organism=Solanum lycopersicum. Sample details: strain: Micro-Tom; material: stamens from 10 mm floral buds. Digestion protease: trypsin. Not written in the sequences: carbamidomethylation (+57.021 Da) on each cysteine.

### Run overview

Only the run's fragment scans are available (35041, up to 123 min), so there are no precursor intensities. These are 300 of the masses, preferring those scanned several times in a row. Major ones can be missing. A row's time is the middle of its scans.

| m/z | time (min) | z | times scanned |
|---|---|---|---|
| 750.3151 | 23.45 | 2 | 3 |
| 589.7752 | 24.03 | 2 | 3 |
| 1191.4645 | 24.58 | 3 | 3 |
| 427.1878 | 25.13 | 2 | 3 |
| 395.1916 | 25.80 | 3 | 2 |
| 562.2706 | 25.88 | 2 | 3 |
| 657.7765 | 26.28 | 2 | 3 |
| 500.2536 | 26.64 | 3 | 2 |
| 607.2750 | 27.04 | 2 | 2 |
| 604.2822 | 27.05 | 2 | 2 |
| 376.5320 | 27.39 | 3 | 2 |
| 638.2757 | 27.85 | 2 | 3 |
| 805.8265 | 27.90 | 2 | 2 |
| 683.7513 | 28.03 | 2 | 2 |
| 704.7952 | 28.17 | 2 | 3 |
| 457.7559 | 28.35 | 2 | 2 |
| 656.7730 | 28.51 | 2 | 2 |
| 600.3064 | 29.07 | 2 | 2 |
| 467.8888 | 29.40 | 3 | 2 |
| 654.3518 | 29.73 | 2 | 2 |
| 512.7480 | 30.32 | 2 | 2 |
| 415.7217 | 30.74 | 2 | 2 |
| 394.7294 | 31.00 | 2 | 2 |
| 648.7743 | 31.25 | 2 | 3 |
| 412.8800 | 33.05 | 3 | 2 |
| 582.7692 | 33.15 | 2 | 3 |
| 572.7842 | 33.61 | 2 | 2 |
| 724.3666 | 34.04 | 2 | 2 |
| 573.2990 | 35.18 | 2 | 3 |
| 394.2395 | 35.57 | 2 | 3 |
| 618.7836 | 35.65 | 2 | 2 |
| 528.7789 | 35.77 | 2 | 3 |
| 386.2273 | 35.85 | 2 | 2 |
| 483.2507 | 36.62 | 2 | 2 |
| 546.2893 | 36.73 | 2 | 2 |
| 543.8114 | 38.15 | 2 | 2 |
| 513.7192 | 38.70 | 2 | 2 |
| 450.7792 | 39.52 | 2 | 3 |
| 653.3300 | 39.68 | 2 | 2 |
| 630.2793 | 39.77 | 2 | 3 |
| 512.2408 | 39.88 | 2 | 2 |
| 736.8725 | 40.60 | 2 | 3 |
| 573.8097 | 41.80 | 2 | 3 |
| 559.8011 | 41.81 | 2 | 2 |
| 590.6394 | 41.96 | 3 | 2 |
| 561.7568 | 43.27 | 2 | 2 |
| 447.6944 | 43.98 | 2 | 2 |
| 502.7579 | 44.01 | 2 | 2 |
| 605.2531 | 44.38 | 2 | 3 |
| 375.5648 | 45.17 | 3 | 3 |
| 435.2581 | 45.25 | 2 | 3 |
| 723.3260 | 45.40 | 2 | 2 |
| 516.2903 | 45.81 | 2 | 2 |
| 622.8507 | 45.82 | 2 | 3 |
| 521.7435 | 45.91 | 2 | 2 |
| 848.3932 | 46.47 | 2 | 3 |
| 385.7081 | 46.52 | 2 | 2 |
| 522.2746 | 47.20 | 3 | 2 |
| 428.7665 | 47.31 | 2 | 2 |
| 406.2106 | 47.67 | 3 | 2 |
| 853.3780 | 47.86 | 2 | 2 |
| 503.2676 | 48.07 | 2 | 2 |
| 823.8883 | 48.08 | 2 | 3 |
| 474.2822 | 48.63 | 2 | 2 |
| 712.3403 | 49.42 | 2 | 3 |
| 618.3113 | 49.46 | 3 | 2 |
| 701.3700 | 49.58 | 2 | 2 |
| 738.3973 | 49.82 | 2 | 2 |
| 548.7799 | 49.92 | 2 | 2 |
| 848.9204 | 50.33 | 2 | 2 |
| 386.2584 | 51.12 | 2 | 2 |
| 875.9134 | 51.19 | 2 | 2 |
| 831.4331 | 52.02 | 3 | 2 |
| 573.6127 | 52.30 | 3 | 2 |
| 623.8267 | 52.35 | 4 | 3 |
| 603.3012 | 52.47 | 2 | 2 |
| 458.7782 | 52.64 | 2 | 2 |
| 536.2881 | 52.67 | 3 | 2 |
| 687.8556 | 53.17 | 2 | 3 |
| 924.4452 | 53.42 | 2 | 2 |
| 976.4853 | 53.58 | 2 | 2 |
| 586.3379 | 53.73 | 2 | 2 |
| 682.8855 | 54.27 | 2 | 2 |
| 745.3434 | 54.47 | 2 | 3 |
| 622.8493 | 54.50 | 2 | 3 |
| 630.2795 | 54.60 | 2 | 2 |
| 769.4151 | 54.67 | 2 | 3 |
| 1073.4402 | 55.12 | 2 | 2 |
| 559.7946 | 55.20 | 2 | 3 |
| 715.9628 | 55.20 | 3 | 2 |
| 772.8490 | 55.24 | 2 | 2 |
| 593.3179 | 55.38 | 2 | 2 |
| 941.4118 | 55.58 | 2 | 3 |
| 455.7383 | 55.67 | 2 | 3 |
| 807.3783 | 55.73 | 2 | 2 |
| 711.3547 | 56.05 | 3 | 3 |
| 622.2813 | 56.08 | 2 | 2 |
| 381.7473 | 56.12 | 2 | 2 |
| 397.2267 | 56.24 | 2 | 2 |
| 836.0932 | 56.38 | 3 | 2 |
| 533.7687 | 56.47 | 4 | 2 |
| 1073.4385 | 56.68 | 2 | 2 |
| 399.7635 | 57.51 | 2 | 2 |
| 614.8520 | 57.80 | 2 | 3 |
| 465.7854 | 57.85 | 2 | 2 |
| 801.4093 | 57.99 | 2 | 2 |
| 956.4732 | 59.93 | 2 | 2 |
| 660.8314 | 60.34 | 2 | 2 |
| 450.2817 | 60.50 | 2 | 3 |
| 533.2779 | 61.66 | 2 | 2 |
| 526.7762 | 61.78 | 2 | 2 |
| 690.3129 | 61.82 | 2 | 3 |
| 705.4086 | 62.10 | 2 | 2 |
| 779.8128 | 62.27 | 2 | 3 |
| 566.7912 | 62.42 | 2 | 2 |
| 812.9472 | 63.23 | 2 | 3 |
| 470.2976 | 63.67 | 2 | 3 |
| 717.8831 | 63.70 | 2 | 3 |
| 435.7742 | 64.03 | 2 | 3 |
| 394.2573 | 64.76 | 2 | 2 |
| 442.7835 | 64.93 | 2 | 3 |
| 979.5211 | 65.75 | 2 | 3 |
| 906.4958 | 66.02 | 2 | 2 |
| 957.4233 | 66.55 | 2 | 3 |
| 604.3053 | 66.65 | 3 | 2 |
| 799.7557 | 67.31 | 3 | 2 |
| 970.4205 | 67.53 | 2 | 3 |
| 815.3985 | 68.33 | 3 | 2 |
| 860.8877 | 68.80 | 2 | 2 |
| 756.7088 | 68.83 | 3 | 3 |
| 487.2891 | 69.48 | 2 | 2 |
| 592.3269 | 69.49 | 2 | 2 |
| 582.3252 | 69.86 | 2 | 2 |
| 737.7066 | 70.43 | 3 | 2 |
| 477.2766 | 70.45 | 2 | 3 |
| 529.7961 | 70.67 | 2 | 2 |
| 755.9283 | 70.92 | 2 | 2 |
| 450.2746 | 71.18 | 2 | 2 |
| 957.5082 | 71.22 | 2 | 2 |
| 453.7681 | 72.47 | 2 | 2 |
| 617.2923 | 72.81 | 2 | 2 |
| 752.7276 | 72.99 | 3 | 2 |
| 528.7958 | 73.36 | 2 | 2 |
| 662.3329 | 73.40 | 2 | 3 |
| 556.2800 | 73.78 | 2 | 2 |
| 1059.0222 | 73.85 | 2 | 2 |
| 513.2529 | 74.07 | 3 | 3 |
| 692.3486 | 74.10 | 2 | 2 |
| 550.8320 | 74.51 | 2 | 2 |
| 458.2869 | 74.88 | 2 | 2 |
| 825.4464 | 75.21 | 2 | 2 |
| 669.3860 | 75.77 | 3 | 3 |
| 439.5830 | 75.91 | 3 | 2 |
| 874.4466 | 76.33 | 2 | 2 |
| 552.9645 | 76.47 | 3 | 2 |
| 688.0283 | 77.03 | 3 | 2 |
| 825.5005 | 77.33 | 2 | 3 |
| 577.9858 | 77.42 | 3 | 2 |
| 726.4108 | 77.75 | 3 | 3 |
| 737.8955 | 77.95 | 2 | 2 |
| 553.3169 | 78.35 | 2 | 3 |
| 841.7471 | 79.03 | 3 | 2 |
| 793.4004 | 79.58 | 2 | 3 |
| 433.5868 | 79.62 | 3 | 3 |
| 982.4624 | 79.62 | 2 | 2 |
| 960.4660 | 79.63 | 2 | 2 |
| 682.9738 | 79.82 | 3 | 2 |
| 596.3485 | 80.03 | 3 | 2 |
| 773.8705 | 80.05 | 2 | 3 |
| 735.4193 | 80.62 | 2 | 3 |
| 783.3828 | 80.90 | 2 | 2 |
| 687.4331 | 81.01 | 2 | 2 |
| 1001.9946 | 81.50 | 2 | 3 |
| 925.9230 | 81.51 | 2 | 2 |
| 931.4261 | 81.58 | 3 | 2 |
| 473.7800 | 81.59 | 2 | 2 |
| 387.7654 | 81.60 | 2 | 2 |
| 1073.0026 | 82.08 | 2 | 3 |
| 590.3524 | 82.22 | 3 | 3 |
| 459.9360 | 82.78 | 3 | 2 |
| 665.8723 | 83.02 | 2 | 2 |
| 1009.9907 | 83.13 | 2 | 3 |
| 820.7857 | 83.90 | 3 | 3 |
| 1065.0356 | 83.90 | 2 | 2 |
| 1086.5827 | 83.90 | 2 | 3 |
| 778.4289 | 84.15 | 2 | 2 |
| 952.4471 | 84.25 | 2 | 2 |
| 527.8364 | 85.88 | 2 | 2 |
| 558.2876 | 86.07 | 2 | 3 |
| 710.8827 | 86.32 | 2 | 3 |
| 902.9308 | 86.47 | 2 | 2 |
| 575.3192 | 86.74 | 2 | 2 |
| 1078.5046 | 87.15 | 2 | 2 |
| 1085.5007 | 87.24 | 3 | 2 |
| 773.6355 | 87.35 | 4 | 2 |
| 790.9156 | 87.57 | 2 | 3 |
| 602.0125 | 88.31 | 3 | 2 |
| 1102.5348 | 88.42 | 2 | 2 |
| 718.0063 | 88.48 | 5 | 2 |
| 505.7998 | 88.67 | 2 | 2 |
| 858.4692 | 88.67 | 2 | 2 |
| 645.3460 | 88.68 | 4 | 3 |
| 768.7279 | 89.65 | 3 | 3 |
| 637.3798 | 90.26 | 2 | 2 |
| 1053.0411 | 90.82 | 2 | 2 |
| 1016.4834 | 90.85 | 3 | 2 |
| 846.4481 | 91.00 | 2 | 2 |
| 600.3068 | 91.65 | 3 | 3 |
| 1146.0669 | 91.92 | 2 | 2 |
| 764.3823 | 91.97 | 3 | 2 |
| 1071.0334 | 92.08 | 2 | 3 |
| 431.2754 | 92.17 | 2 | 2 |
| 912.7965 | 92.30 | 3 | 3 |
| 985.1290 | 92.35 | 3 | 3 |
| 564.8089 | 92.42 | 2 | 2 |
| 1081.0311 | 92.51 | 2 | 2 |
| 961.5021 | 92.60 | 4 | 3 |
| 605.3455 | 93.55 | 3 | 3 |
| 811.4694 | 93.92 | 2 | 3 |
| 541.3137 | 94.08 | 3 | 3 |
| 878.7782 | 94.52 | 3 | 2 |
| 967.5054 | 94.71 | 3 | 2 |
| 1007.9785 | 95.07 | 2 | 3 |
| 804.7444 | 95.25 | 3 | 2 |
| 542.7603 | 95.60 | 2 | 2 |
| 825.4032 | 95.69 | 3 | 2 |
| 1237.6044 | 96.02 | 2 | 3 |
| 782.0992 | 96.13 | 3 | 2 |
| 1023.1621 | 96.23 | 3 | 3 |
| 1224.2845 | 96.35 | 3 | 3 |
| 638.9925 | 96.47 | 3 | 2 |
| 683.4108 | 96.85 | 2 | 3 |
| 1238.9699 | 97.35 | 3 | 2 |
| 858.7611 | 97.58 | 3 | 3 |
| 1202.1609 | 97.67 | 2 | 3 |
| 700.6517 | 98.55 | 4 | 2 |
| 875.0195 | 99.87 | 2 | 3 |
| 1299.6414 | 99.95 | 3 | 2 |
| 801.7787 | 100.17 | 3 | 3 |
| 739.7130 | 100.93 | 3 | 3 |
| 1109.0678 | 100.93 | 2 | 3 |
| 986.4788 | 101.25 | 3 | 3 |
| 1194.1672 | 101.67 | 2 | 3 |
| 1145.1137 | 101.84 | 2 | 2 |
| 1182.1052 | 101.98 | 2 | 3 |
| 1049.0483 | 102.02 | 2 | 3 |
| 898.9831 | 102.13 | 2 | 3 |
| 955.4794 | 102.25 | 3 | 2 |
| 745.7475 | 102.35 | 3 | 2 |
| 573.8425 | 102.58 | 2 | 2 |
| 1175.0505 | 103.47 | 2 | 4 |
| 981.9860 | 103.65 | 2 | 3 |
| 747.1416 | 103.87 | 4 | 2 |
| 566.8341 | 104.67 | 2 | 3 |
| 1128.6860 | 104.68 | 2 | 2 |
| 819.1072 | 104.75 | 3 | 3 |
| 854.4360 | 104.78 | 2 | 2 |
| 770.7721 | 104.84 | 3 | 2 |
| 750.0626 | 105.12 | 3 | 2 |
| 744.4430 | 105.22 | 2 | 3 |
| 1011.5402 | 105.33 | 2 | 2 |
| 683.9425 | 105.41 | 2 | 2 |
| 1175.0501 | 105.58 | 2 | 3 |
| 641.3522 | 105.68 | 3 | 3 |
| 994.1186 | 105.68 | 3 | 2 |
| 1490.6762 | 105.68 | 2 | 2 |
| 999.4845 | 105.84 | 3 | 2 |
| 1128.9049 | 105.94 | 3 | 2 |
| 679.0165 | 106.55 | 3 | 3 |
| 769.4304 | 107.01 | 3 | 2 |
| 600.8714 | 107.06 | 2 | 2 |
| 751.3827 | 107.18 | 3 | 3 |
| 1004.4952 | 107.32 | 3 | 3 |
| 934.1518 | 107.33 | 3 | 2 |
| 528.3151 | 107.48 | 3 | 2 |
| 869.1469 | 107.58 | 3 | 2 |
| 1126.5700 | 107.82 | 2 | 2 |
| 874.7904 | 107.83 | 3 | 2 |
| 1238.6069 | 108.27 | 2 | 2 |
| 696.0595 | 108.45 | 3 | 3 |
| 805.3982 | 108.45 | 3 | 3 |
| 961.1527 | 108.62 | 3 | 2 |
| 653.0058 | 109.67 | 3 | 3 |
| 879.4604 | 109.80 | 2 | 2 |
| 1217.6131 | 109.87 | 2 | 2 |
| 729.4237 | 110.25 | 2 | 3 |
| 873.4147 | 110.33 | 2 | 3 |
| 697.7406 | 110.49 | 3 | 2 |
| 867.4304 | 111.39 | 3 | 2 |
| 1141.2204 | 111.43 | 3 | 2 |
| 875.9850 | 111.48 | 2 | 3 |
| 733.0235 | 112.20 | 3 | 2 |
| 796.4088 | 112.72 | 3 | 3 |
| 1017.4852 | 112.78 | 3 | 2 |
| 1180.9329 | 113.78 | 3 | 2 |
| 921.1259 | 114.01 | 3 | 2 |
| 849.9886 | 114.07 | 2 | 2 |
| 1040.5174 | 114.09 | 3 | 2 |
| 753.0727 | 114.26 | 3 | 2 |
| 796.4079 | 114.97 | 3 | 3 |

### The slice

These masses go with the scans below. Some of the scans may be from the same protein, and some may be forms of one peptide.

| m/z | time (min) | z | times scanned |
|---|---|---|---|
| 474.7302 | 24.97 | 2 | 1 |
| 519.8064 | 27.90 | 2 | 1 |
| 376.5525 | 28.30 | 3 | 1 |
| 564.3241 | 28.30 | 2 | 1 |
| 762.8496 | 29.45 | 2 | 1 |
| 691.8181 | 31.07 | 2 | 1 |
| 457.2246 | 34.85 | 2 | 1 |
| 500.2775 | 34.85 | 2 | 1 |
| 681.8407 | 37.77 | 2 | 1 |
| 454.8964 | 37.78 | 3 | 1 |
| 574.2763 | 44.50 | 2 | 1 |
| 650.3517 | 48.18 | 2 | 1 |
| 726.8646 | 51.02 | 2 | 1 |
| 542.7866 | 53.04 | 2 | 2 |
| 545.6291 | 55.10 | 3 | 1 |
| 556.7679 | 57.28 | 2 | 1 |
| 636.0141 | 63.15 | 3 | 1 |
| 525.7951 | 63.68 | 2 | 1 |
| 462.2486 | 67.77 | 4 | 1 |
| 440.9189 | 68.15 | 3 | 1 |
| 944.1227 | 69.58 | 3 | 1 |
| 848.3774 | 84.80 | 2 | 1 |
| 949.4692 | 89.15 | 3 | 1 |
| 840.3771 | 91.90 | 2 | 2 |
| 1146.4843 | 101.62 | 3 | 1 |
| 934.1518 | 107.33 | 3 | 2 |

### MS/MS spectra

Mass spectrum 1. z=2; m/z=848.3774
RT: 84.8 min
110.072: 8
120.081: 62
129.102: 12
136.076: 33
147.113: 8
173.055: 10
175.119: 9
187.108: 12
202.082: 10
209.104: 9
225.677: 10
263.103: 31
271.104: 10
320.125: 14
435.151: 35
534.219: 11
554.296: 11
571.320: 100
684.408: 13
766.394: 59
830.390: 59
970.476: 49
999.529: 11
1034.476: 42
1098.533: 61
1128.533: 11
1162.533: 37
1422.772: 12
Annotation:
175.119 y1
830.390 y6
1034.476 y8
1162.533 y9
173.055 b2
320.125 b3
435.151 b4
534.219 b5
970.476 y8-CH4SO
1098.533 y9-CH4SO
263.103 internal-DF
120.081 imm. F
136.076 imm. Y
Proposed sequence: GDFDVQGFPTM[Oxidation]YFR
ID confidence: 0.99
Source protein: Protein disulfide-isomerase (A0A3Q7HIP9)

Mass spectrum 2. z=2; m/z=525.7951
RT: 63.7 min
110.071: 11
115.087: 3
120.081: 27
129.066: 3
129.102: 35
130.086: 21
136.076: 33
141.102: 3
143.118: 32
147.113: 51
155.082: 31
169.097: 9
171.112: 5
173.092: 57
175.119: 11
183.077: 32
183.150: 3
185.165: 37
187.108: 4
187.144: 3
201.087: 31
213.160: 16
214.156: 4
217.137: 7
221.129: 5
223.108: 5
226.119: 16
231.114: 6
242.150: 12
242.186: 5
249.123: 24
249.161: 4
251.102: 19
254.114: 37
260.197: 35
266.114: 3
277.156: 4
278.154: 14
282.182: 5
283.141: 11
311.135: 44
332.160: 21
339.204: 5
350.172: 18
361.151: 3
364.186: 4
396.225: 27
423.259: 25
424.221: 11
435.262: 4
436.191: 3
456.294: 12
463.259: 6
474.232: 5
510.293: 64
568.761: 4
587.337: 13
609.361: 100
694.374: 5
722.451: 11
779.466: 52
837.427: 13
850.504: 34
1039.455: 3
Annotation:
147.113 y1
260.197 y2
423.259 y3
510.293 y4
609.361 y5
722.451 y6
779.466 y7
850.504 y8
201.087 b2
129.102 y1-H2O
130.086 y1-NH3
242.186 y2-H2O
183.077 b2-H2O
254.114 b3-H2O
311.135 b4-H2O
424.221 b5-H2O
173.092 a2
129.066 internal-AG
143.118 internal-GI-CO
169.097 internal-VS-H2O
171.112 internal-GI
185.165 internal-IV-CO
187.108 internal-VS
213.160 internal-IV
223.108 internal-SY-CO
242.150 internal-AGI
249.161 internal-YL-CO
251.102 internal-SY
277.156 internal-YL
332.160 internal-VSY-H2O
350.172 internal-VSY
364.186 internal-SYL
136.076 imm. Y
Proposed sequence: EAAGIVSYLK
ID confidence: 0.99
Source protein: Protein disulfide-isomerase (A0A3Q7HIP9)

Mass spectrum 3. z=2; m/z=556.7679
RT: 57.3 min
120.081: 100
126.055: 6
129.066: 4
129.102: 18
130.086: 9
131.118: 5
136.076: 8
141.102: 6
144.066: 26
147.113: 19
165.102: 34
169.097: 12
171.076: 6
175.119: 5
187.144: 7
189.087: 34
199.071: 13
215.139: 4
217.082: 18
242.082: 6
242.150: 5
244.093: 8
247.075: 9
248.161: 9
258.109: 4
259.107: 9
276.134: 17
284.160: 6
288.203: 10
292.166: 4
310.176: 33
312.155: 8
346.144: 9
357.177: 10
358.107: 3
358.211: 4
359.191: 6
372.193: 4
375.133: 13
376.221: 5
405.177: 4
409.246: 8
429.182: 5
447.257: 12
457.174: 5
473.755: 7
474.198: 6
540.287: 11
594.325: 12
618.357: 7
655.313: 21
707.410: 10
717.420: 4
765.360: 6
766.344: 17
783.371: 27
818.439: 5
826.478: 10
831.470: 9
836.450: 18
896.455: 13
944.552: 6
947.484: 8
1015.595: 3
Annotation:
147.113 y1
310.176 y2
409.246 y3
540.287 y4
655.313 y5
783.371 y6
896.455 y7
217.082 b2
129.102 y1-H2O
130.086 y1-NH3
292.166 y2-H2O
765.360 y6-H2O
766.344 y6-NH3
199.071 b2-H2O
312.155 b3-H2O
189.087 a2
346.144 internal-DMV
357.177 internal-LQD
375.133 internal-QDM
136.076 imm. Y
Proposed sequence: DTLQDMVYK
ID confidence: 0.99
Source protein: Protein disulfide-isomerase (A0A3Q7HIP9)
Probably co-isolated: FQELFAQTK (2+, m/z 556.29): y2 248.161, b2 276.134, y3 376.221, b3 405.177, y4 447.257, y5 594.325, y6 707.410, y7 836.450

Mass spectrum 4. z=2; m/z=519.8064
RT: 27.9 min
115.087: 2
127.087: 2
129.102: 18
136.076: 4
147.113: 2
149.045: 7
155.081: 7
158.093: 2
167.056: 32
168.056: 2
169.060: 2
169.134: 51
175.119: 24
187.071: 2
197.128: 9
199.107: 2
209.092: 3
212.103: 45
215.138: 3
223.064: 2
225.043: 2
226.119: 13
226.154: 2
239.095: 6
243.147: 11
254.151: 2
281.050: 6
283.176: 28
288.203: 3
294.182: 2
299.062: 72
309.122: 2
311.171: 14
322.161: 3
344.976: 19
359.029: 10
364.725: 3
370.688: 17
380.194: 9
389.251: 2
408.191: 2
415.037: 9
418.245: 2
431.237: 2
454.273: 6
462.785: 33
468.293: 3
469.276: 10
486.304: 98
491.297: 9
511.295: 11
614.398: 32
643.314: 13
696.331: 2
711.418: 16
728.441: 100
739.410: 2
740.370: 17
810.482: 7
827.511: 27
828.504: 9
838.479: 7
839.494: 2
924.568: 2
Annotation:
175.119 y1
288.203 y2
389.251 y3
486.304 y4
614.398 y5
728.441 y6
364.725 y6^2
827.511 y7
924.568 y8
462.785 y8^2
491.297 y9^2
212.103 b3
311.171 b4
158.093 y1-NH3
468.293 y4-H2O
469.276 y4-NH3
711.418 y6-NH3
810.482 y7-NH3
454.273 y8-NH3^2
408.191 b5-NH3
283.176 a4
511.295 precursor-NH3^2
127.087 internal-GP-CO
155.081 internal-GP
169.134 internal-PV-CO
197.128 internal-PV
199.107 internal-PT
215.138 internal-TL
226.154 internal-KP
243.147 internal-NK
254.151 internal-GPV
Proposed sequence: GGPVNKPTLR
ID confidence: 0.99
Source protein: Protein disulfide-isomerase (A0A3Q7HIP9)

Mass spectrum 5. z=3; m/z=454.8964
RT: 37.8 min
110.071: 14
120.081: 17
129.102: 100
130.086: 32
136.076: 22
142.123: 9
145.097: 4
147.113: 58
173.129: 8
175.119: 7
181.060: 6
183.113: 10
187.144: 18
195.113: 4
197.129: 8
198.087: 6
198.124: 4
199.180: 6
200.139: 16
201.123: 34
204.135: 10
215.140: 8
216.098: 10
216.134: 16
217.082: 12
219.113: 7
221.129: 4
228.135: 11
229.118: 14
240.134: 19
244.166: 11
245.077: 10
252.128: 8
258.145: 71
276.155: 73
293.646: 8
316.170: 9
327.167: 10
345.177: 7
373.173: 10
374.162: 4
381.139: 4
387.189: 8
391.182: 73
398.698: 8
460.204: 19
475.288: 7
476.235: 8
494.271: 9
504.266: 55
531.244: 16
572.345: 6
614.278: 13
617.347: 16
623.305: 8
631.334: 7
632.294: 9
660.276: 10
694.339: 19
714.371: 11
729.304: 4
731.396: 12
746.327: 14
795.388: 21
Annotation:
147.113 y1
276.155 y2
391.182 y3
504.266 y4
617.347 y5
731.396 y6
216.134 b2
345.177 b3
460.204 b4
531.244 b5
632.294 b6
746.327 b7
129.102 y1-H2O
130.086 y1-NH3
258.145 y2-H2O
373.173 y3-H2O
714.371 y6-NH3
198.124 b2-H2O
327.167 b3-H2O
614.278 b6-H2O
729.304 b7-NH3
198.087 internal-TN-H2O
200.139 internal-NL-CO
201.123 internal-ID-CO
216.098 internal-TN
217.082 internal-ED-CO
228.135 internal-NL
229.118 internal-ID
245.077 internal-ED
Proposed sequence: SKEDATNLIDEK
ID confidence: 0.99
Source protein: Protein disulfide-isomerase (A0A3Q7HIP9)

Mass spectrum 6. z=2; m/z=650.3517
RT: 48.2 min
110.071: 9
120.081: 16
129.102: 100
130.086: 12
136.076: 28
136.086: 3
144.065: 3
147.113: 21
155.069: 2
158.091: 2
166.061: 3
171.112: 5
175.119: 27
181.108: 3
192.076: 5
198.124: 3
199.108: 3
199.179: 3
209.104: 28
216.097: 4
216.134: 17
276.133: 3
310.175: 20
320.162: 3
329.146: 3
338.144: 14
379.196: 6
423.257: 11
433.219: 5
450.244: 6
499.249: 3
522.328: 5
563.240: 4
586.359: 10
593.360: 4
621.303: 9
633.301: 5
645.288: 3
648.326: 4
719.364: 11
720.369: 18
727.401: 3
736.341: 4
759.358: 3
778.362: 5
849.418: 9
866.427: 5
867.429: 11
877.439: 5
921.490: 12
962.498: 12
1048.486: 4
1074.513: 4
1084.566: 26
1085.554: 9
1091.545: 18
Annotation:
147.113 y1
310.175 y2
423.257 y3
522.328 y4
593.360 y5
921.490 y8
1084.566 y9
216.134 b2
379.196 b3
778.362 b7
877.439 b8
129.102 y1-H2O
130.086 y1-NH3
198.124 b2-H2O
199.108 b2-NH3
329.146 internal-NDV
136.076 imm. Y
Proposed sequence: SKYNDVAVIYK
ID confidence: 0.99
Source protein: Protein disulfide-isomerase (A0A3Q7HIP9)

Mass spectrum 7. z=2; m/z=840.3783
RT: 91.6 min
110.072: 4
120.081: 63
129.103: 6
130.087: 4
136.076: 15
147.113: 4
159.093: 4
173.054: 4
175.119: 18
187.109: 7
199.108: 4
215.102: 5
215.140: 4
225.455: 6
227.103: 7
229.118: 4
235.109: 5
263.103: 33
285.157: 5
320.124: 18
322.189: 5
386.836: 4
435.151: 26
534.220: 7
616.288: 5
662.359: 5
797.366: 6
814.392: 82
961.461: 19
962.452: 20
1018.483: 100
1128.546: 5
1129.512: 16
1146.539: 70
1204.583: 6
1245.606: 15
Relative to scan 1, this peptide measures about 16.00 Da lighter. Recurring here: scan 1's b2, b3, b4, b5 and y1. Shifted by that mass: scan 1's y6 to 814.392, y8 to 1018.483, y9 to 1146.539.
Annotation:
175.119 y1
322.189 y2
616.288 y4
814.392 y6
961.461 y7
1018.483 y8
1146.539 y9
1245.606 y10
173.054 b2
320.124 b3
435.151 b4
534.220 b5
797.366 y6-NH3
1129.512 y9-NH3
187.109 internal-DV-CO
199.108 internal-PT
215.102 internal-DV
235.109 internal-DF-CO
263.103 internal-DF
285.157 internal-VQG
120.081 imm. F
136.076 imm. Y
Proposed sequence: GDFDVQGFPTMYFR
ID confidence: 0.99
Source protein: Protein disulfide-isomerase (A0A3Q7HIP9)

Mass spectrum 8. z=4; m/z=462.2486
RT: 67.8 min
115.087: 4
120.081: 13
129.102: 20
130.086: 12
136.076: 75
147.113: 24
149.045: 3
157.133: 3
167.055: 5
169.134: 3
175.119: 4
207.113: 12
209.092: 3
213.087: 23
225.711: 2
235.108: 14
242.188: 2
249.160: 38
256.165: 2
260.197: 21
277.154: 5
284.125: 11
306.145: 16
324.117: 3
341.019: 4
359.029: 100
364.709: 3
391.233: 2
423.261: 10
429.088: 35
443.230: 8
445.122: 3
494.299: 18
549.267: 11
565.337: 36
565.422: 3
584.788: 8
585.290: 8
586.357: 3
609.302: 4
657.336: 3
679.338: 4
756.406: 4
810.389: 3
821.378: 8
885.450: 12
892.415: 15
Annotation:
147.113 y1
260.197 y2
423.261 y3
494.299 y4
565.337 y5
277.154 b2
657.336 b5
756.406 b6
885.450 b7
443.230 b7^2
549.267 b9^2
584.788 b10^2
129.102 y1-H2O
130.086 y1-NH3
242.188 y2-H2O
249.160 a2
207.113 internal-AY-CO
213.087 internal-PD
235.108 internal-AY
256.165 internal-AIA
284.125 internal-PDA
306.145 internal-AAY
136.076 imm. Y
585.290 b10^2 isotope
Proposed sequence: YIKDHVEPDAIAAYLK
ID confidence: 0.99
Source protein: Protein disulfide-isomerase (A0A3Q7HIP9)

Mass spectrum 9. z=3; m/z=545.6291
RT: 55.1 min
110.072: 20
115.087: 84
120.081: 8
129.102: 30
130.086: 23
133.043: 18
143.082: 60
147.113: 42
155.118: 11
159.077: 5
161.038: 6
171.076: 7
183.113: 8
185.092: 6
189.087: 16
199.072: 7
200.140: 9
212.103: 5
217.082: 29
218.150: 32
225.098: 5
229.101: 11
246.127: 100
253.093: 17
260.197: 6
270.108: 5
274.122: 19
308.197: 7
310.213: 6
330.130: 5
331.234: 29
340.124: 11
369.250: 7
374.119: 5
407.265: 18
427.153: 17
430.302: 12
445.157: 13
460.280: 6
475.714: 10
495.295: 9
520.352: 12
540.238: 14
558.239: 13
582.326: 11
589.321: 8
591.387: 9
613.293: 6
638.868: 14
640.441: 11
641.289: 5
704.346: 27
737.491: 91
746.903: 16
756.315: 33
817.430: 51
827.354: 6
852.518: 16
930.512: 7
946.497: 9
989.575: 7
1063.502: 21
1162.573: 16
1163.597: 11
Annotation:
147.113 y1
218.150 y2
331.234 y3
430.302 y4
640.441 y6
737.491 y7
369.250 y7^2
852.518 y8
989.575 y9
495.295 y9^2
582.326 y11^2
638.868 y12^2
746.903 y14^2
143.082 b2
129.102 y1-H2O
130.086 y1-NH3
200.140 y2-H2O
212.103 b3-H2O
115.087 a2
159.077 internal-AS
189.087 internal-SE-CO
199.072 internal-SE-H2O
217.082 internal-SE
225.098 internal-SH
253.093 internal-HD
308.197 internal-PPI
310.213 internal-PIV
340.124 internal-SHD
407.265 internal-PPIV
520.352 internal-PPIVL
591.387 internal-PPIVLA
110.072 imm. H
Proposed sequence: AASELSSHDPPIVLAK
ID confidence: 0.99
Source protein: Protein disulfide-isomerase (A0A3Q7HIP9)

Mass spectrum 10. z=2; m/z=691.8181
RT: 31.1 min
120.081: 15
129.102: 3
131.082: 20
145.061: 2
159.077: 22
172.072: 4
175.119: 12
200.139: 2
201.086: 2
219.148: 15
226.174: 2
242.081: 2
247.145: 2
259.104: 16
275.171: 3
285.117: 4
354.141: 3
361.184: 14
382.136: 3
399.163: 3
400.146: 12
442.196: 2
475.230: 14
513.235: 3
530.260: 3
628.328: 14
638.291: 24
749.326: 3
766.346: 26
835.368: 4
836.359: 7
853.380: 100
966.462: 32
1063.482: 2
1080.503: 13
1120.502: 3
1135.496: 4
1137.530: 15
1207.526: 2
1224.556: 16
Annotation:
175.119 y1
361.184 y3
475.230 y4
638.291 y5
766.346 y6
853.380 y7
966.462 y8
1080.503 y9
1137.530 y10
1224.556 y11
159.077 b2
530.260 b6
749.326 y6-NH3
835.368 y7-H2O
836.359 y7-NH3
1063.482 y9-NH3
1120.502 y10-NH3
1207.526 y11-NH3
285.117 b4-H2O
399.163 b5-H2O
400.146 b5-NH3
513.235 b6-NH3
131.082 a2
145.061 internal-SG
172.072 internal-GN
259.104 internal-SGN
Proposed sequence: SASGNLSQYNGER
ID confidence: 0.99
Source protein: Protein disulfide-isomerase (A0A3Q7HIP9)

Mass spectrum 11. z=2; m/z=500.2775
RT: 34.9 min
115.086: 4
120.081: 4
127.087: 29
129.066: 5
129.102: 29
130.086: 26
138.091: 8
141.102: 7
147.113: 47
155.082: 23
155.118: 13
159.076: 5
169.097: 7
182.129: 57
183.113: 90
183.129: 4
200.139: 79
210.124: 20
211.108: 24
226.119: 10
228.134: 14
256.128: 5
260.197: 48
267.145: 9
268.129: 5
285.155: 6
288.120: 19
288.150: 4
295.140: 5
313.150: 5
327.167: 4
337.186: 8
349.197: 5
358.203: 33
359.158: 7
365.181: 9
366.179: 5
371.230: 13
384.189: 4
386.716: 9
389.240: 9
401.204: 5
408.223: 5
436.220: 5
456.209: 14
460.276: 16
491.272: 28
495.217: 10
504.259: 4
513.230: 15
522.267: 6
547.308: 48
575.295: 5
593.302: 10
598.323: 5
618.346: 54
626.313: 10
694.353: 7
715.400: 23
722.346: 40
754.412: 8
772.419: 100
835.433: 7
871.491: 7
Annotation:
147.113 y1
260.197 y2
389.240 y3
460.276 y4
547.308 y5
618.346 y6
715.400 y7
358.203 y7^2
772.419 y8
386.716 y8^2
871.491 y9
228.134 b2
285.155 b3
129.102 y1-H2O
130.086 y1-NH3
371.230 y3-H2O
349.197 y7-H2O^2
754.412 y8-H2O
210.124 b2-H2O
211.108 b2-NH3
267.145 b3-H2O
268.129 b3-NH3
365.181 b4-NH3
436.220 b5-NH3
522.267 b6-H2O
593.302 b7-H2O
722.346 b8-H2O
835.433 b9-H2O
200.139 a2
491.272 precursor-H2O^2
127.087 internal-GP-CO
141.102 internal-PA-CO
155.082 internal-GP
159.076 internal-AS
169.097 internal-PA
226.119 internal-GPA
256.128 internal-PAS
288.120 internal-SAE
313.150 internal-GPAS
327.167 internal-PASA
359.158 internal-ASAE
401.204 internal-SAEI
456.209 internal-PASAE
Proposed sequence: QVGPASAEIK
ID confidence: 0.99
Source protein: Protein disulfide-isomerase (A0A3Q7HIP9)

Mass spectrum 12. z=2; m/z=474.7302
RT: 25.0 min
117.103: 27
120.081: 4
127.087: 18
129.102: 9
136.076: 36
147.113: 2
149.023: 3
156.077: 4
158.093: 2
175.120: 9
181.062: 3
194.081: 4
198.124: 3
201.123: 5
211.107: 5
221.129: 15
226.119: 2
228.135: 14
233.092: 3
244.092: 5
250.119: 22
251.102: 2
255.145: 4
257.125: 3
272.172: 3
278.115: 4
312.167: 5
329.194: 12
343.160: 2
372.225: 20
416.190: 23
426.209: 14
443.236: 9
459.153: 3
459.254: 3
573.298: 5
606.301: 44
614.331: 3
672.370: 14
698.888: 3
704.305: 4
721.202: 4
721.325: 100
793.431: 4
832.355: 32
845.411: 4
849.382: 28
Annotation:
175.120 y1
272.172 y2
329.194 y3
443.236 y4
606.301 y5
721.325 y6
849.382 y7
228.135 b2
343.160 b3
158.093 y1-NH3
255.145 y2-NH3
312.167 y3-NH3
426.209 y4-NH3
704.305 y6-NH3
832.355 y7-NH3
416.190 y7-H2O^2
211.107 b2-NH3
244.092 internal-QD
250.119 internal-YN-CO
278.115 internal-YN
136.076 imm. Y
Proposed sequence: VQDYNGPR
ID confidence: 0.99
Source protein: Protein disulfide-isomerase (A0A3Q7HIP9)

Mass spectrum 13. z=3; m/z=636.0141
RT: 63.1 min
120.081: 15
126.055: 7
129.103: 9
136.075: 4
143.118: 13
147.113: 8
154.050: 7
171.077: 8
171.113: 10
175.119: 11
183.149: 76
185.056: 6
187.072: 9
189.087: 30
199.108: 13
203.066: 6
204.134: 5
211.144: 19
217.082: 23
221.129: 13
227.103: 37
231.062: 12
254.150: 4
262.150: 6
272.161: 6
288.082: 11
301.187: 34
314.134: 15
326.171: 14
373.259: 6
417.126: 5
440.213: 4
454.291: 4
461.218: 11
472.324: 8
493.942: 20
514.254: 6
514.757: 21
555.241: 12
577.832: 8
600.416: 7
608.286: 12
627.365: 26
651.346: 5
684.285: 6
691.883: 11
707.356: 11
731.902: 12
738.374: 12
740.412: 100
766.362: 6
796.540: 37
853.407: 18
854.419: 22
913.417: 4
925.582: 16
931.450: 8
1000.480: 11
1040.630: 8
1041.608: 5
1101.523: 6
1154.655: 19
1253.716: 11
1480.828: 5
Annotation:
175.119 y1
373.259 y3
472.324 y4
600.416 y5
796.540 y7
925.582 y8
1154.655 y10
577.832 y10^2
1253.716 y11
627.365 y11^2
691.883 y12^2
740.412 y13^2
217.082 b2
314.134 b3
454.291 y8-H2O^2
731.902 y13-NH3^2
189.087 a2
326.171 internal-PEV
440.213 internal-PEVN
555.241 internal-PEVND
684.285 internal-PEVNDE
Proposed sequence: SEPIPEVNDEPVKVVVR
ID confidence: 0.99
Source protein: Protein disulfide-isomerase (A0A3Q7HIP9)

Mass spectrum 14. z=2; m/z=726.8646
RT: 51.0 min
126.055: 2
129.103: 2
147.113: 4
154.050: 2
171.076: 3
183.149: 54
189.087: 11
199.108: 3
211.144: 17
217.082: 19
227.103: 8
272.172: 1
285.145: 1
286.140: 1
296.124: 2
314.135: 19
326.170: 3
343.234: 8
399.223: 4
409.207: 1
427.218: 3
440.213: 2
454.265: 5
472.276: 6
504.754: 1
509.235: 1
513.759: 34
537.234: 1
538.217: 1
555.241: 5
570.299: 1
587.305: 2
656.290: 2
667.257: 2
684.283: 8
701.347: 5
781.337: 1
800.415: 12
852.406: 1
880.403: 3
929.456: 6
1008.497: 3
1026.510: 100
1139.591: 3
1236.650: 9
Relative to scan 13, this peptide measures about 453.31 Da lighter. The peaks in common include that scan's b2 and b3. Moved by the same mass: scan 13's y5 to 147.113 (y1 here), y7 to 343.234 (y3 here), y8 to 472.276 (y4 here), y10 to 701.347 (y6 here), y11 to 800.415 (y7 here).
Annotation:
147.113 y1
343.234 y3
472.276 y4
587.305 y5
701.347 y6
800.415 y7
929.456 y8
1026.510 y9
513.759 y9^2
1139.591 y10
570.299 y10^2
1236.650 y11
217.082 b2
314.135 b3
427.218 b4
129.103 y1-H2O
454.265 y4-H2O
1008.497 y9-H2O
504.754 y9-H2O^2
296.124 b3-H2O
409.207 b4-H2O
189.087 a2
286.140 a3
399.223 a4
183.149 internal-PI-CO
199.108 internal-EP-CO
211.144 internal-PI
227.103 internal-EP
326.170 internal-PEV
440.213 internal-PEVN
555.241 internal-PEVND
684.283 internal-PEVNDE
Proposed sequence: SEPIPEVNDEPVK
ID confidence: 0.99
Source protein: Protein disulfide-isomerase (A0A3Q7HIP9)

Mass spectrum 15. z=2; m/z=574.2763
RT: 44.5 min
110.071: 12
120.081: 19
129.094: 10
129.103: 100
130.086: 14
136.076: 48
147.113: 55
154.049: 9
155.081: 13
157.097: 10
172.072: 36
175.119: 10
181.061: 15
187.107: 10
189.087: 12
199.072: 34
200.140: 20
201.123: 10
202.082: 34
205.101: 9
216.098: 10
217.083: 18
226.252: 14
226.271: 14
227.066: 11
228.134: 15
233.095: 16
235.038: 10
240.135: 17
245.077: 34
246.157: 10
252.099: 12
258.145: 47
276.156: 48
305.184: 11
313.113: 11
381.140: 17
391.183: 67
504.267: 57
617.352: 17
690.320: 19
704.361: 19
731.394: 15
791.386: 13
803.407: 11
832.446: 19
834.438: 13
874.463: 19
Compared with scan 5, this peptide measures about 215.13 Da lighter. The peaks in common include that scan's y1, y2, y3, y4, y5 and y6. Moved by the same mass: that scan's b4 to 245.077 (b2 here).
Annotation:
147.113 y1
276.156 y2
391.183 y3
504.267 y4
617.352 y5
731.394 y6
832.446 y7
245.077 b2
129.103 y1-H2O
130.086 y1-NH3
258.145 y2-H2O
227.066 b2-H2O
217.083 a2
Proposed sequence: EDATNLIDEK
ID confidence: 0.99
Source protein: Protein disulfide-isomerase (A0A3Q7HIP9)

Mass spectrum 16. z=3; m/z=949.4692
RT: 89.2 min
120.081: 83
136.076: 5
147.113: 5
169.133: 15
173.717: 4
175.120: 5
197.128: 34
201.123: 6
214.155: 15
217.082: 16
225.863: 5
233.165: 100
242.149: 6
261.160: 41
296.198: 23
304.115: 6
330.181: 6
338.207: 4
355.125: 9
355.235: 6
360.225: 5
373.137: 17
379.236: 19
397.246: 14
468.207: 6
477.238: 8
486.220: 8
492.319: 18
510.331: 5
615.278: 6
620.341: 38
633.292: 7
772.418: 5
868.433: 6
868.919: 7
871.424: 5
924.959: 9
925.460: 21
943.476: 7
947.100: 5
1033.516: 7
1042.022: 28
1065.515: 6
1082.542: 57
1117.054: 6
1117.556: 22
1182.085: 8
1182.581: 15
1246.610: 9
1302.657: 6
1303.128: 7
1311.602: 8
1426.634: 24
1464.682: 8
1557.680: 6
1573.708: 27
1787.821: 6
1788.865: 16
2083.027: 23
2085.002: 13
Annotation:
147.113 y1
360.225 y3
620.341 y5
1082.542 y9
1311.602 y11
1426.634 y12
1573.708 y13
1787.821 y15
2083.027 y18
1042.022 y18^2
261.160 b2
477.238 b4
1065.515 y9-NH3
1033.516 y18-NH3^2
330.181 b3-H2O
633.292 b6-H2O
233.165 a2
943.476 precursor-H2O^3
169.133 internal-PV-CO
197.128 internal-PV
201.123 internal-IS
217.082 internal-SE
296.198 internal-PVV
304.115 internal-SES
397.246 internal-SIPV
510.331 internal-PVVTI
120.081 imm. F
136.076 imm. Y
Proposed sequence: FISESSIPVVTIFDNDPNNHPYVNK
ID confidence: 0.90
Source protein: Protein disulfide-isomerase (A0A3Q7HIP9)

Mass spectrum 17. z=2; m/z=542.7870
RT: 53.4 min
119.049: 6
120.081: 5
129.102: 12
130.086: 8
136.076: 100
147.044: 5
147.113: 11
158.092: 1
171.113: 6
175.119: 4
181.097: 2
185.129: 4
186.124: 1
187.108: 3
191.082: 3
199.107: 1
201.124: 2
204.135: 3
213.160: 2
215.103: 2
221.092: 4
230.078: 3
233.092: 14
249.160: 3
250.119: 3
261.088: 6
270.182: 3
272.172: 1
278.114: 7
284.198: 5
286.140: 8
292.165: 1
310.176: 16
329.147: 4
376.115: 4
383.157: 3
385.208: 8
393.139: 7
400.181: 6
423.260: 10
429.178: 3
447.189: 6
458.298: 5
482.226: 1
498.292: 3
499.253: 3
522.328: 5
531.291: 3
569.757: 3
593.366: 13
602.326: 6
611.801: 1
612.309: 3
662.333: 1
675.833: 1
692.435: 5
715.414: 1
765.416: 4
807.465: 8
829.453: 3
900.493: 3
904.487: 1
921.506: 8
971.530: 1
Compared with scan 6, the neutral mass is about 215.13 Da lighter. Recurring here: scan 6's y1, y2, y3, y4, y5 and y8.
Annotation:
147.113 y1
310.176 y2
423.260 y3
522.328 y4
593.366 y5
692.435 y6
807.465 y7
921.506 y8
278.114 b2
393.139 b3
129.102 y1-H2O
130.086 y1-NH3
292.165 y2-H2O
261.088 b2-NH3
376.115 b3-NH3
250.119 a2
171.113 internal-VA
187.108 internal-DV-CO
213.160 internal-VI
215.103 internal-DV
230.078 internal-ND
270.182 internal-VAV
284.198 internal-AVI
286.140 internal-DVA
329.147 internal-NDV
385.208 internal-DVAV
400.181 internal-NDVA
136.076 imm. Y
Proposed sequence: YNDVAVIYK
ID confidence: 0.99
Source protein: Protein disulfide-isomerase (A0A3Q7HIP9)

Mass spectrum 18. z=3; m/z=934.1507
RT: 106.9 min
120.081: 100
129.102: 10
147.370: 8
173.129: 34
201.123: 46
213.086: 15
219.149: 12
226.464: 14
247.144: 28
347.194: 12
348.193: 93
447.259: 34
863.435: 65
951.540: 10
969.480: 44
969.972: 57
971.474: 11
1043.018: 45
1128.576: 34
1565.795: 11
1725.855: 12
Annotation:
347.194 y3
1725.855 y15
863.435 y15^2
969.480 y17^2
1043.018 y18^2
201.123 b2
348.193 b3
447.259 b4
129.102 y1-H2O
173.129 a2
213.086 internal-PD
219.149 internal-FV-CO
247.144 internal-FV
120.081 imm. F
Proposed sequence: SIFVVGIFPDPSGEKFENYLTLAEK
ID confidence: 0.90
Source protein: Protein disulfide-isomerase (A0A3Q7HIP9)

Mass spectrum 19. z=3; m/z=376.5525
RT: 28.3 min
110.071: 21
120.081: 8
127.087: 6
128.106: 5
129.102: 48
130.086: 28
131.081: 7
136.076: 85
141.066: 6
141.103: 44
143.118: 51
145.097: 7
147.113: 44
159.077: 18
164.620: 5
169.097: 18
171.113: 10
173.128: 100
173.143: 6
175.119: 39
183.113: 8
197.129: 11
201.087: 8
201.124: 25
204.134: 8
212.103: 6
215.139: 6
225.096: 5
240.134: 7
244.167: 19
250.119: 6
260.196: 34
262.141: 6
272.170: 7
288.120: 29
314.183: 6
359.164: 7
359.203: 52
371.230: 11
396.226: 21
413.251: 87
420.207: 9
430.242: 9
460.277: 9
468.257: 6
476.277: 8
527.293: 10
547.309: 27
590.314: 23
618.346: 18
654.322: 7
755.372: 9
Compared with scan 11, this peptide measures about 128.10 Da heavier. Shared peaks include scan 11's y1, y2, y4, y5 and y6. Moved by the same mass: that scan's b3 to 413.251 (b4 here).
Annotation:
147.113 y1
260.196 y2
460.277 y4
547.309 y5
618.346 y6
413.251 b4
129.102 y1-H2O
130.086 y1-NH3
371.230 y3-H2O
240.134 b2-NH3
120.081 b2-H2O^2
396.226 b4-NH3
288.120 internal-SAE
Proposed sequence: KQVGPASAEIK
ID confidence: 0.99
Source protein: Protein disulfide-isomerase (A0A3Q7HIP9)

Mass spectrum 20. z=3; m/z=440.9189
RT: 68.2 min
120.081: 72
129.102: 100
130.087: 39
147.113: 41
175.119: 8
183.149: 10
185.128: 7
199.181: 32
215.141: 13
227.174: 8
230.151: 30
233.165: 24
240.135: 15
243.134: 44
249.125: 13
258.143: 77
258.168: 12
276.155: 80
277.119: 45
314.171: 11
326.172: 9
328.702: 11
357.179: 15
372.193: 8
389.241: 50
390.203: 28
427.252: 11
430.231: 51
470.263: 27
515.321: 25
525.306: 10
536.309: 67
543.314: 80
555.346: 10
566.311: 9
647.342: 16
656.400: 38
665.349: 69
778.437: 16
Annotation:
147.113 y1
276.155 y2
389.241 y3
536.309 y4
665.349 y5
778.437 y6
230.151 b2
430.231 b4
543.314 b5
656.400 b6
328.702 b6^2
129.102 y1-H2O
130.087 y1-NH3
258.143 y2-H2O
647.342 y5-H2O
525.306 b5-H2O
515.321 a5
185.128 internal-AI
199.181 internal-II-CO
215.141 internal-IE-CO
227.174 internal-II
243.134 internal-IE
249.125 internal-EF-CO
277.119 internal-EF
314.171 internal-EAI
372.193 internal-IEF-H2O
390.203 internal-IEF
427.252 internal-EAII
120.081 imm. F
Proposed sequence: TKEAIIEFIEK
ID confidence: 0.99
Source protein: Protein disulfide-isomerase (A0A3Q7HIP9)

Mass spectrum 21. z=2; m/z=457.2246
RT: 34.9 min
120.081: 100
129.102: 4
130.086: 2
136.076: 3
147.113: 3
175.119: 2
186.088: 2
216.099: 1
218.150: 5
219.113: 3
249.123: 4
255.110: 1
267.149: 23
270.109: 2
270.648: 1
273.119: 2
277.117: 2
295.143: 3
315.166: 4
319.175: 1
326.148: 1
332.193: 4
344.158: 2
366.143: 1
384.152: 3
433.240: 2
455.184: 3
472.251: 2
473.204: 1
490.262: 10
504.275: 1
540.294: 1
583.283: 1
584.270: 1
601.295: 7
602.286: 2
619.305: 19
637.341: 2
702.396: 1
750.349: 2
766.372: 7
Annotation:
147.113 y1
218.150 y2
332.193 y3
433.240 y4
490.262 y5
619.305 y6
766.372 y7
295.143 b2
129.102 y1-H2O
130.086 y1-NH3
315.166 y3-NH3
472.251 y5-H2O
601.295 y6-H2O
267.149 a2
186.088 internal-NA
216.099 internal-TN
249.123 internal-FE-CO
255.110 internal-GTN-H2O
273.119 internal-GTN
277.117 internal-FE
344.158 internal-GTNA
120.081 imm. F
Proposed sequence: FFEGTNAK
ID confidence: 0.99
Source protein: Protein disulfide-isomerase (A0A3Q7HIP9)

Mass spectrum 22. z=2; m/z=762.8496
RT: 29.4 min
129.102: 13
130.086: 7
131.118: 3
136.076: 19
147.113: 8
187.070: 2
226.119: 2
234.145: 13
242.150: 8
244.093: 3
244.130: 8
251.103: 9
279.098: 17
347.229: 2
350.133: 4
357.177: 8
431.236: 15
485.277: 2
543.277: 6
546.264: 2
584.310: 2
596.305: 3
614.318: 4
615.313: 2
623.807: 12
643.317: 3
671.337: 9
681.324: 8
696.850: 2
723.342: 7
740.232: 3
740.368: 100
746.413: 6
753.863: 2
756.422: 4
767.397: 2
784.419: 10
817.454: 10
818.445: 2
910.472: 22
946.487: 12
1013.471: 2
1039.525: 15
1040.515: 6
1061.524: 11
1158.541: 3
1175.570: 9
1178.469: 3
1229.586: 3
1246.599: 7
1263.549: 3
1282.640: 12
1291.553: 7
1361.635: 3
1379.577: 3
Annotation:
147.113 y1
234.145 y2
347.229 y3
746.413 y6
817.454 y7
946.487 y8
1061.524 y9
1175.570 y10
1246.599 y11
623.807 y11^2
1361.635 y12
681.324 y12^2
279.098 b2
350.133 b3
1178.469 b10
1291.553 b11
129.102 y1-H2O
130.086 y1-NH3
1158.541 y10-NH3
1229.586 y11-NH3
251.103 a2
136.076 imm. Y
Proposed sequence: YDANDEANRELSK
ID confidence: 0.99
Source protein: Protein disulfide-isomerase (A0A3Q7HIP9)

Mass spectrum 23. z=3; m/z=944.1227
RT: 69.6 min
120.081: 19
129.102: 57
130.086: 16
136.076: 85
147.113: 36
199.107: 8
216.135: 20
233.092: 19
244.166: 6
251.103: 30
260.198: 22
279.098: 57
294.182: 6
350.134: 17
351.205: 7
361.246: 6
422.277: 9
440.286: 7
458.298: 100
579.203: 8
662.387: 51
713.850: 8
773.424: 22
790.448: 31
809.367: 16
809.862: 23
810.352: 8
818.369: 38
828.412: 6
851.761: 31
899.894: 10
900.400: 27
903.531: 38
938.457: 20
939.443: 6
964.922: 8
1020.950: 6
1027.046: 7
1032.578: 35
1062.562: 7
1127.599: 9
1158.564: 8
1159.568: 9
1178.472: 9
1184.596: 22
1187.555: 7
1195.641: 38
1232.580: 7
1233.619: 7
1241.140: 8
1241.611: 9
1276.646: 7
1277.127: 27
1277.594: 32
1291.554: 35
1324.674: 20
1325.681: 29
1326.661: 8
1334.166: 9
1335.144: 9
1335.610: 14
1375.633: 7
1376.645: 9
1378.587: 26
Compared with scan 22, the neutral mass is about 1305.66 Da heavier. The peaks in common include scan 22's b2, b3, b10, b11 and y1. Moved by the same mass, divided by the ion's charge: scan 22's y11^2 to 1276.646 (y22^2 here), y12^2 to 1334.166 (y23^2 here).
Annotation:
147.113 y1
260.198 y2
361.246 y3
458.298 y4
662.387 y6
790.448 y7
903.531 y8
1032.578 y9
1195.641 y10
1324.674 y11
1276.646 y22^2
1334.166 y23^2
279.098 b2
350.134 b3
579.203 b5
1178.472 b10
1291.554 b11
1378.587 b12
818.369 b14^2
899.894 b15^2
1020.950 b17^2
129.102 y1-H2O
130.086 y1-NH3
440.286 y4-H2O
294.182 y5-H2O^2
773.424 y7-NH3
809.367 b14-H2O^2
809.862 b14-NH3^2
251.103 a2
938.457 precursor-NH3^3
199.107 internal-PT
216.135 internal-SK
120.081 imm. F
136.076 imm. Y
1325.681 y11 isotope
Proposed sequence: YDANDEANRELSKQ[Deamidated]YEIQGFPTIK
ID confidence: 0.99
Source protein: Protein disulfide-isomerase (A0A3Q7HIP9)

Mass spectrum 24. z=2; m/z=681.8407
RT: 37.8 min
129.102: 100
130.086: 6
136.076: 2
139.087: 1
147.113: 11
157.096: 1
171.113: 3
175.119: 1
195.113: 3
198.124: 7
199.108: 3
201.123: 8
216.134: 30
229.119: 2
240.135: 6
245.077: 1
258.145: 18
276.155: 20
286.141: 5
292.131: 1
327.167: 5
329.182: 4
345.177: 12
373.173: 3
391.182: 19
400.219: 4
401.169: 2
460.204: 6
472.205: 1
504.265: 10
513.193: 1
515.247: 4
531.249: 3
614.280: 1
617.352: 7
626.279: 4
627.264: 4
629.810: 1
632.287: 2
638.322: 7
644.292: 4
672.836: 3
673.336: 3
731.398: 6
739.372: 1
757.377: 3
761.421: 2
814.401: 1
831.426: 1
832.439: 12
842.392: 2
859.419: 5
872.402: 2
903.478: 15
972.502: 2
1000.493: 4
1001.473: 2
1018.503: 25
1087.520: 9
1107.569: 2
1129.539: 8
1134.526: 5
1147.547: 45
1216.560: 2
The same neutral mass as scan 5, in a different charge state and at about the same time. The peaks in common include scan 5's b4, b6, y1, y2, y3, y4, y5 and y6.
Annotation:
147.113 y1
276.155 y2
391.182 y3
504.265 y4
617.352 y5
731.398 y6
832.439 y7
903.478 y8
1018.503 y9
1147.547 y10
638.322 y11^2
216.134 b2
345.177 b3
460.204 b4
632.287 b6
859.419 b8
972.502 b9
1087.520 b10
1216.560 b11
129.102 y1-H2O
130.086 y1-NH3
258.145 y2-H2O
373.173 y3-H2O
1000.493 y9-H2O
1001.473 y9-NH3
1129.539 y10-H2O
629.810 y11-NH3^2
198.124 b2-H2O
199.108 b2-NH3
327.167 b3-H2O
614.280 b6-H2O
842.392 b8-NH3
831.426 a8
672.836 precursor-H2O^2
673.336 precursor-NH3^2
201.123 internal-ID-CO
229.119 internal-ID
245.077 internal-ED
329.182 internal-TNL
400.219 internal-ATNL
Proposed sequence: SKEDATNLIDEK
ID confidence: 0.99
Source protein: Protein disulfide-isomerase (A0A3Q7HIP9)

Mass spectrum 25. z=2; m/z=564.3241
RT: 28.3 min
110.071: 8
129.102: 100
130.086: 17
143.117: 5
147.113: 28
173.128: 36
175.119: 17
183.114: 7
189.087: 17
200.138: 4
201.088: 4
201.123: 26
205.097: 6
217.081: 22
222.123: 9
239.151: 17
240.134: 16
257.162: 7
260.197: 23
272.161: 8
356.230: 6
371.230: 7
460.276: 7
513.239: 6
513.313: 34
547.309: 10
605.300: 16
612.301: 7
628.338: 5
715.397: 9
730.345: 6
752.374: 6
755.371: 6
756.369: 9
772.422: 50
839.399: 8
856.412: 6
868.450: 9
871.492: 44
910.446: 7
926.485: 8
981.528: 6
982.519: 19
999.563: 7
Same neutral mass as scan 19, at another charge and at about the same time. The peaks in common include that scan's y1, y2, y4 and y5.
Annotation:
147.113 y1
260.197 y2
460.276 y4
547.309 y5
715.397 y7
772.422 y8
871.492 y9
257.162 b2
356.230 b3
868.450 b9
981.528 b10
129.102 y1-H2O
130.086 y1-NH3
371.230 y3-H2O
982.519 y10-NH3
239.151 b2-H2O
240.134 b2-NH3
201.088 internal-AE
Proposed sequence: KQVGPASAEIK
ID confidence: 0.99
Source protein: Protein disulfide-isomerase (A0A3Q7HIP9)

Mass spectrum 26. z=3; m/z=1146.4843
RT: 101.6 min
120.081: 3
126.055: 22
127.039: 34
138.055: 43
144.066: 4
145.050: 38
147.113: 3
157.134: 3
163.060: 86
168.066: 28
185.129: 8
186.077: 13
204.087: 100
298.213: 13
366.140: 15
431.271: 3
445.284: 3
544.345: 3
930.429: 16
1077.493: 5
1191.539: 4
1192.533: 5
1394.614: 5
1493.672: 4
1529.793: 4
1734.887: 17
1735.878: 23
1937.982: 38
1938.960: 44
Annotation:
147.113 y1
930.429 y8
1077.493 y9
1191.539 y10
185.129 b2
298.213 b3
445.284 b4
544.345 b5
157.134 a2
138.055 HexNAc fragment oxonium
144.066 HexNAc fragment oxonium
168.066 HexNAc-2H2O oxonium
186.077 HexNAc-H2O oxonium
204.087 HexNAc oxonium
366.140 HexHexNAc oxonium
1734.887 Y0
1937.982 Y1
120.081 imm. F
1192.533 y10 isotope
1735.878 Y0 isotope
Proposed sequence: ALLFVN[Glycan:HexNAc2Hex8]FSSEFDAFK
ID confidence: 0.90
Source protein: Protein disulfide-isomerase (A0A3Q7HIP9)

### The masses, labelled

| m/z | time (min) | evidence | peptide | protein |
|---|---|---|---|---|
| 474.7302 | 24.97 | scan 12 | VQDYNGPR | Protein disulfide-isomerase (A0A3Q7HIP9) |
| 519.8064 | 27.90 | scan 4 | GGPVNKPTLR | Protein disulfide-isomerase (A0A3Q7HIP9) |
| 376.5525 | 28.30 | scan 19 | KQVGPASAEIK | Protein disulfide-isomerase (A0A3Q7HIP9) |
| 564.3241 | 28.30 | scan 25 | KQVGPASAEIK | Protein disulfide-isomerase (A0A3Q7HIP9) |
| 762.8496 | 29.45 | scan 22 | YDANDEANRELSK | Protein disulfide-isomerase (A0A3Q7HIP9) |
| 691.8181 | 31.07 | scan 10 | SASGNLSQYNGER | Protein disulfide-isomerase (A0A3Q7HIP9) |
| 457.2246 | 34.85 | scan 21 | FFEGTNAK | Protein disulfide-isomerase (A0A3Q7HIP9) |
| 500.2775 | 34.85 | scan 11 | QVGPASAEIK | Protein disulfide-isomerase (A0A3Q7HIP9) |
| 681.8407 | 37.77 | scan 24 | SKEDATNLIDEK | Protein disulfide-isomerase (A0A3Q7HIP9) |
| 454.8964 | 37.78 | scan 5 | SKEDATNLIDEK | Protein disulfide-isomerase (A0A3Q7HIP9) |
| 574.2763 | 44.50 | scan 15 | EDATNLIDEK | Protein disulfide-isomerase (A0A3Q7HIP9) |
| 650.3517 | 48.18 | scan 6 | SKYNDVAVIYK | Protein disulfide-isomerase (A0A3Q7HIP9) |
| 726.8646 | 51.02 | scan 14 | SEPIPEVNDEPVK | Protein disulfide-isomerase (A0A3Q7HIP9) |
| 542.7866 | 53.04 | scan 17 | YNDVAVIYK | Protein disulfide-isomerase (A0A3Q7HIP9) |
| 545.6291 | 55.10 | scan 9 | AASELSSHDPPIVLAK | Protein disulfide-isomerase (A0A3Q7HIP9) |
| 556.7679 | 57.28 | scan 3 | DTLQDMVYK | Protein disulfide-isomerase (A0A3Q7HIP9) |
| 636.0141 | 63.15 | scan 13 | SEPIPEVNDEPVKVVVR | Protein disulfide-isomerase (A0A3Q7HIP9) |
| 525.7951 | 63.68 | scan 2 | EAAGIVSYLK | Protein disulfide-isomerase (A0A3Q7HIP9) |
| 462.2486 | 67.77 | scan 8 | YIKDHVEPDAIAAYLK | Protein disulfide-isomerase (A0A3Q7HIP9) |
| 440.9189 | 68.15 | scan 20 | TKEAIIEFIEK | Protein disulfide-isomerase (A0A3Q7HIP9) |
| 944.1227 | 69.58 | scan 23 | YDANDEANRELSKQ[Deamidated]YEIQGFPTIK | Protein disulfide-isomerase (A0A3Q7HIP9) |
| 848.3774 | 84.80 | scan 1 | GDFDVQGFPTM[Oxidation]YFR | Protein disulfide-isomerase (A0A3Q7HIP9) |
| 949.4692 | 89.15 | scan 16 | FISESSIPVVTIFDNDPNNHPYVNK | Protein disulfide-isomerase (A0A3Q7HIP9) |
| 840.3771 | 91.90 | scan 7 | GDFDVQGFPTMYFR | Protein disulfide-isomerase (A0A3Q7HIP9) |
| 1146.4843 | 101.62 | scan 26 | ALLFVN[Glycan:HexNAc2Hex8]FSSEFDAFK | Protein disulfide-isomerase (A0A3Q7HIP9) |
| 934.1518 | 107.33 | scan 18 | SIFVVGIFPDPSGEKFENYLTLAEK | Protein disulfide-isomerase (A0A3Q7HIP9) |

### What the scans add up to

- Scans 1, 2, 3, 4, 5, 6, 7, 8, 9, 10, 11, 12, 13, 14, 15, 16, 17, 18, 19, 20, 21, 22, 23, 24, 25 and 26: 23 peptides of Protein disulfide-isomerase (A0A3Q7HIP9). These scans cover residues 902-941, 950-1015, 1034-1043, 1066-1124, 1165-1180, 1193-1218 and 1270-1307 of its 1327 residues.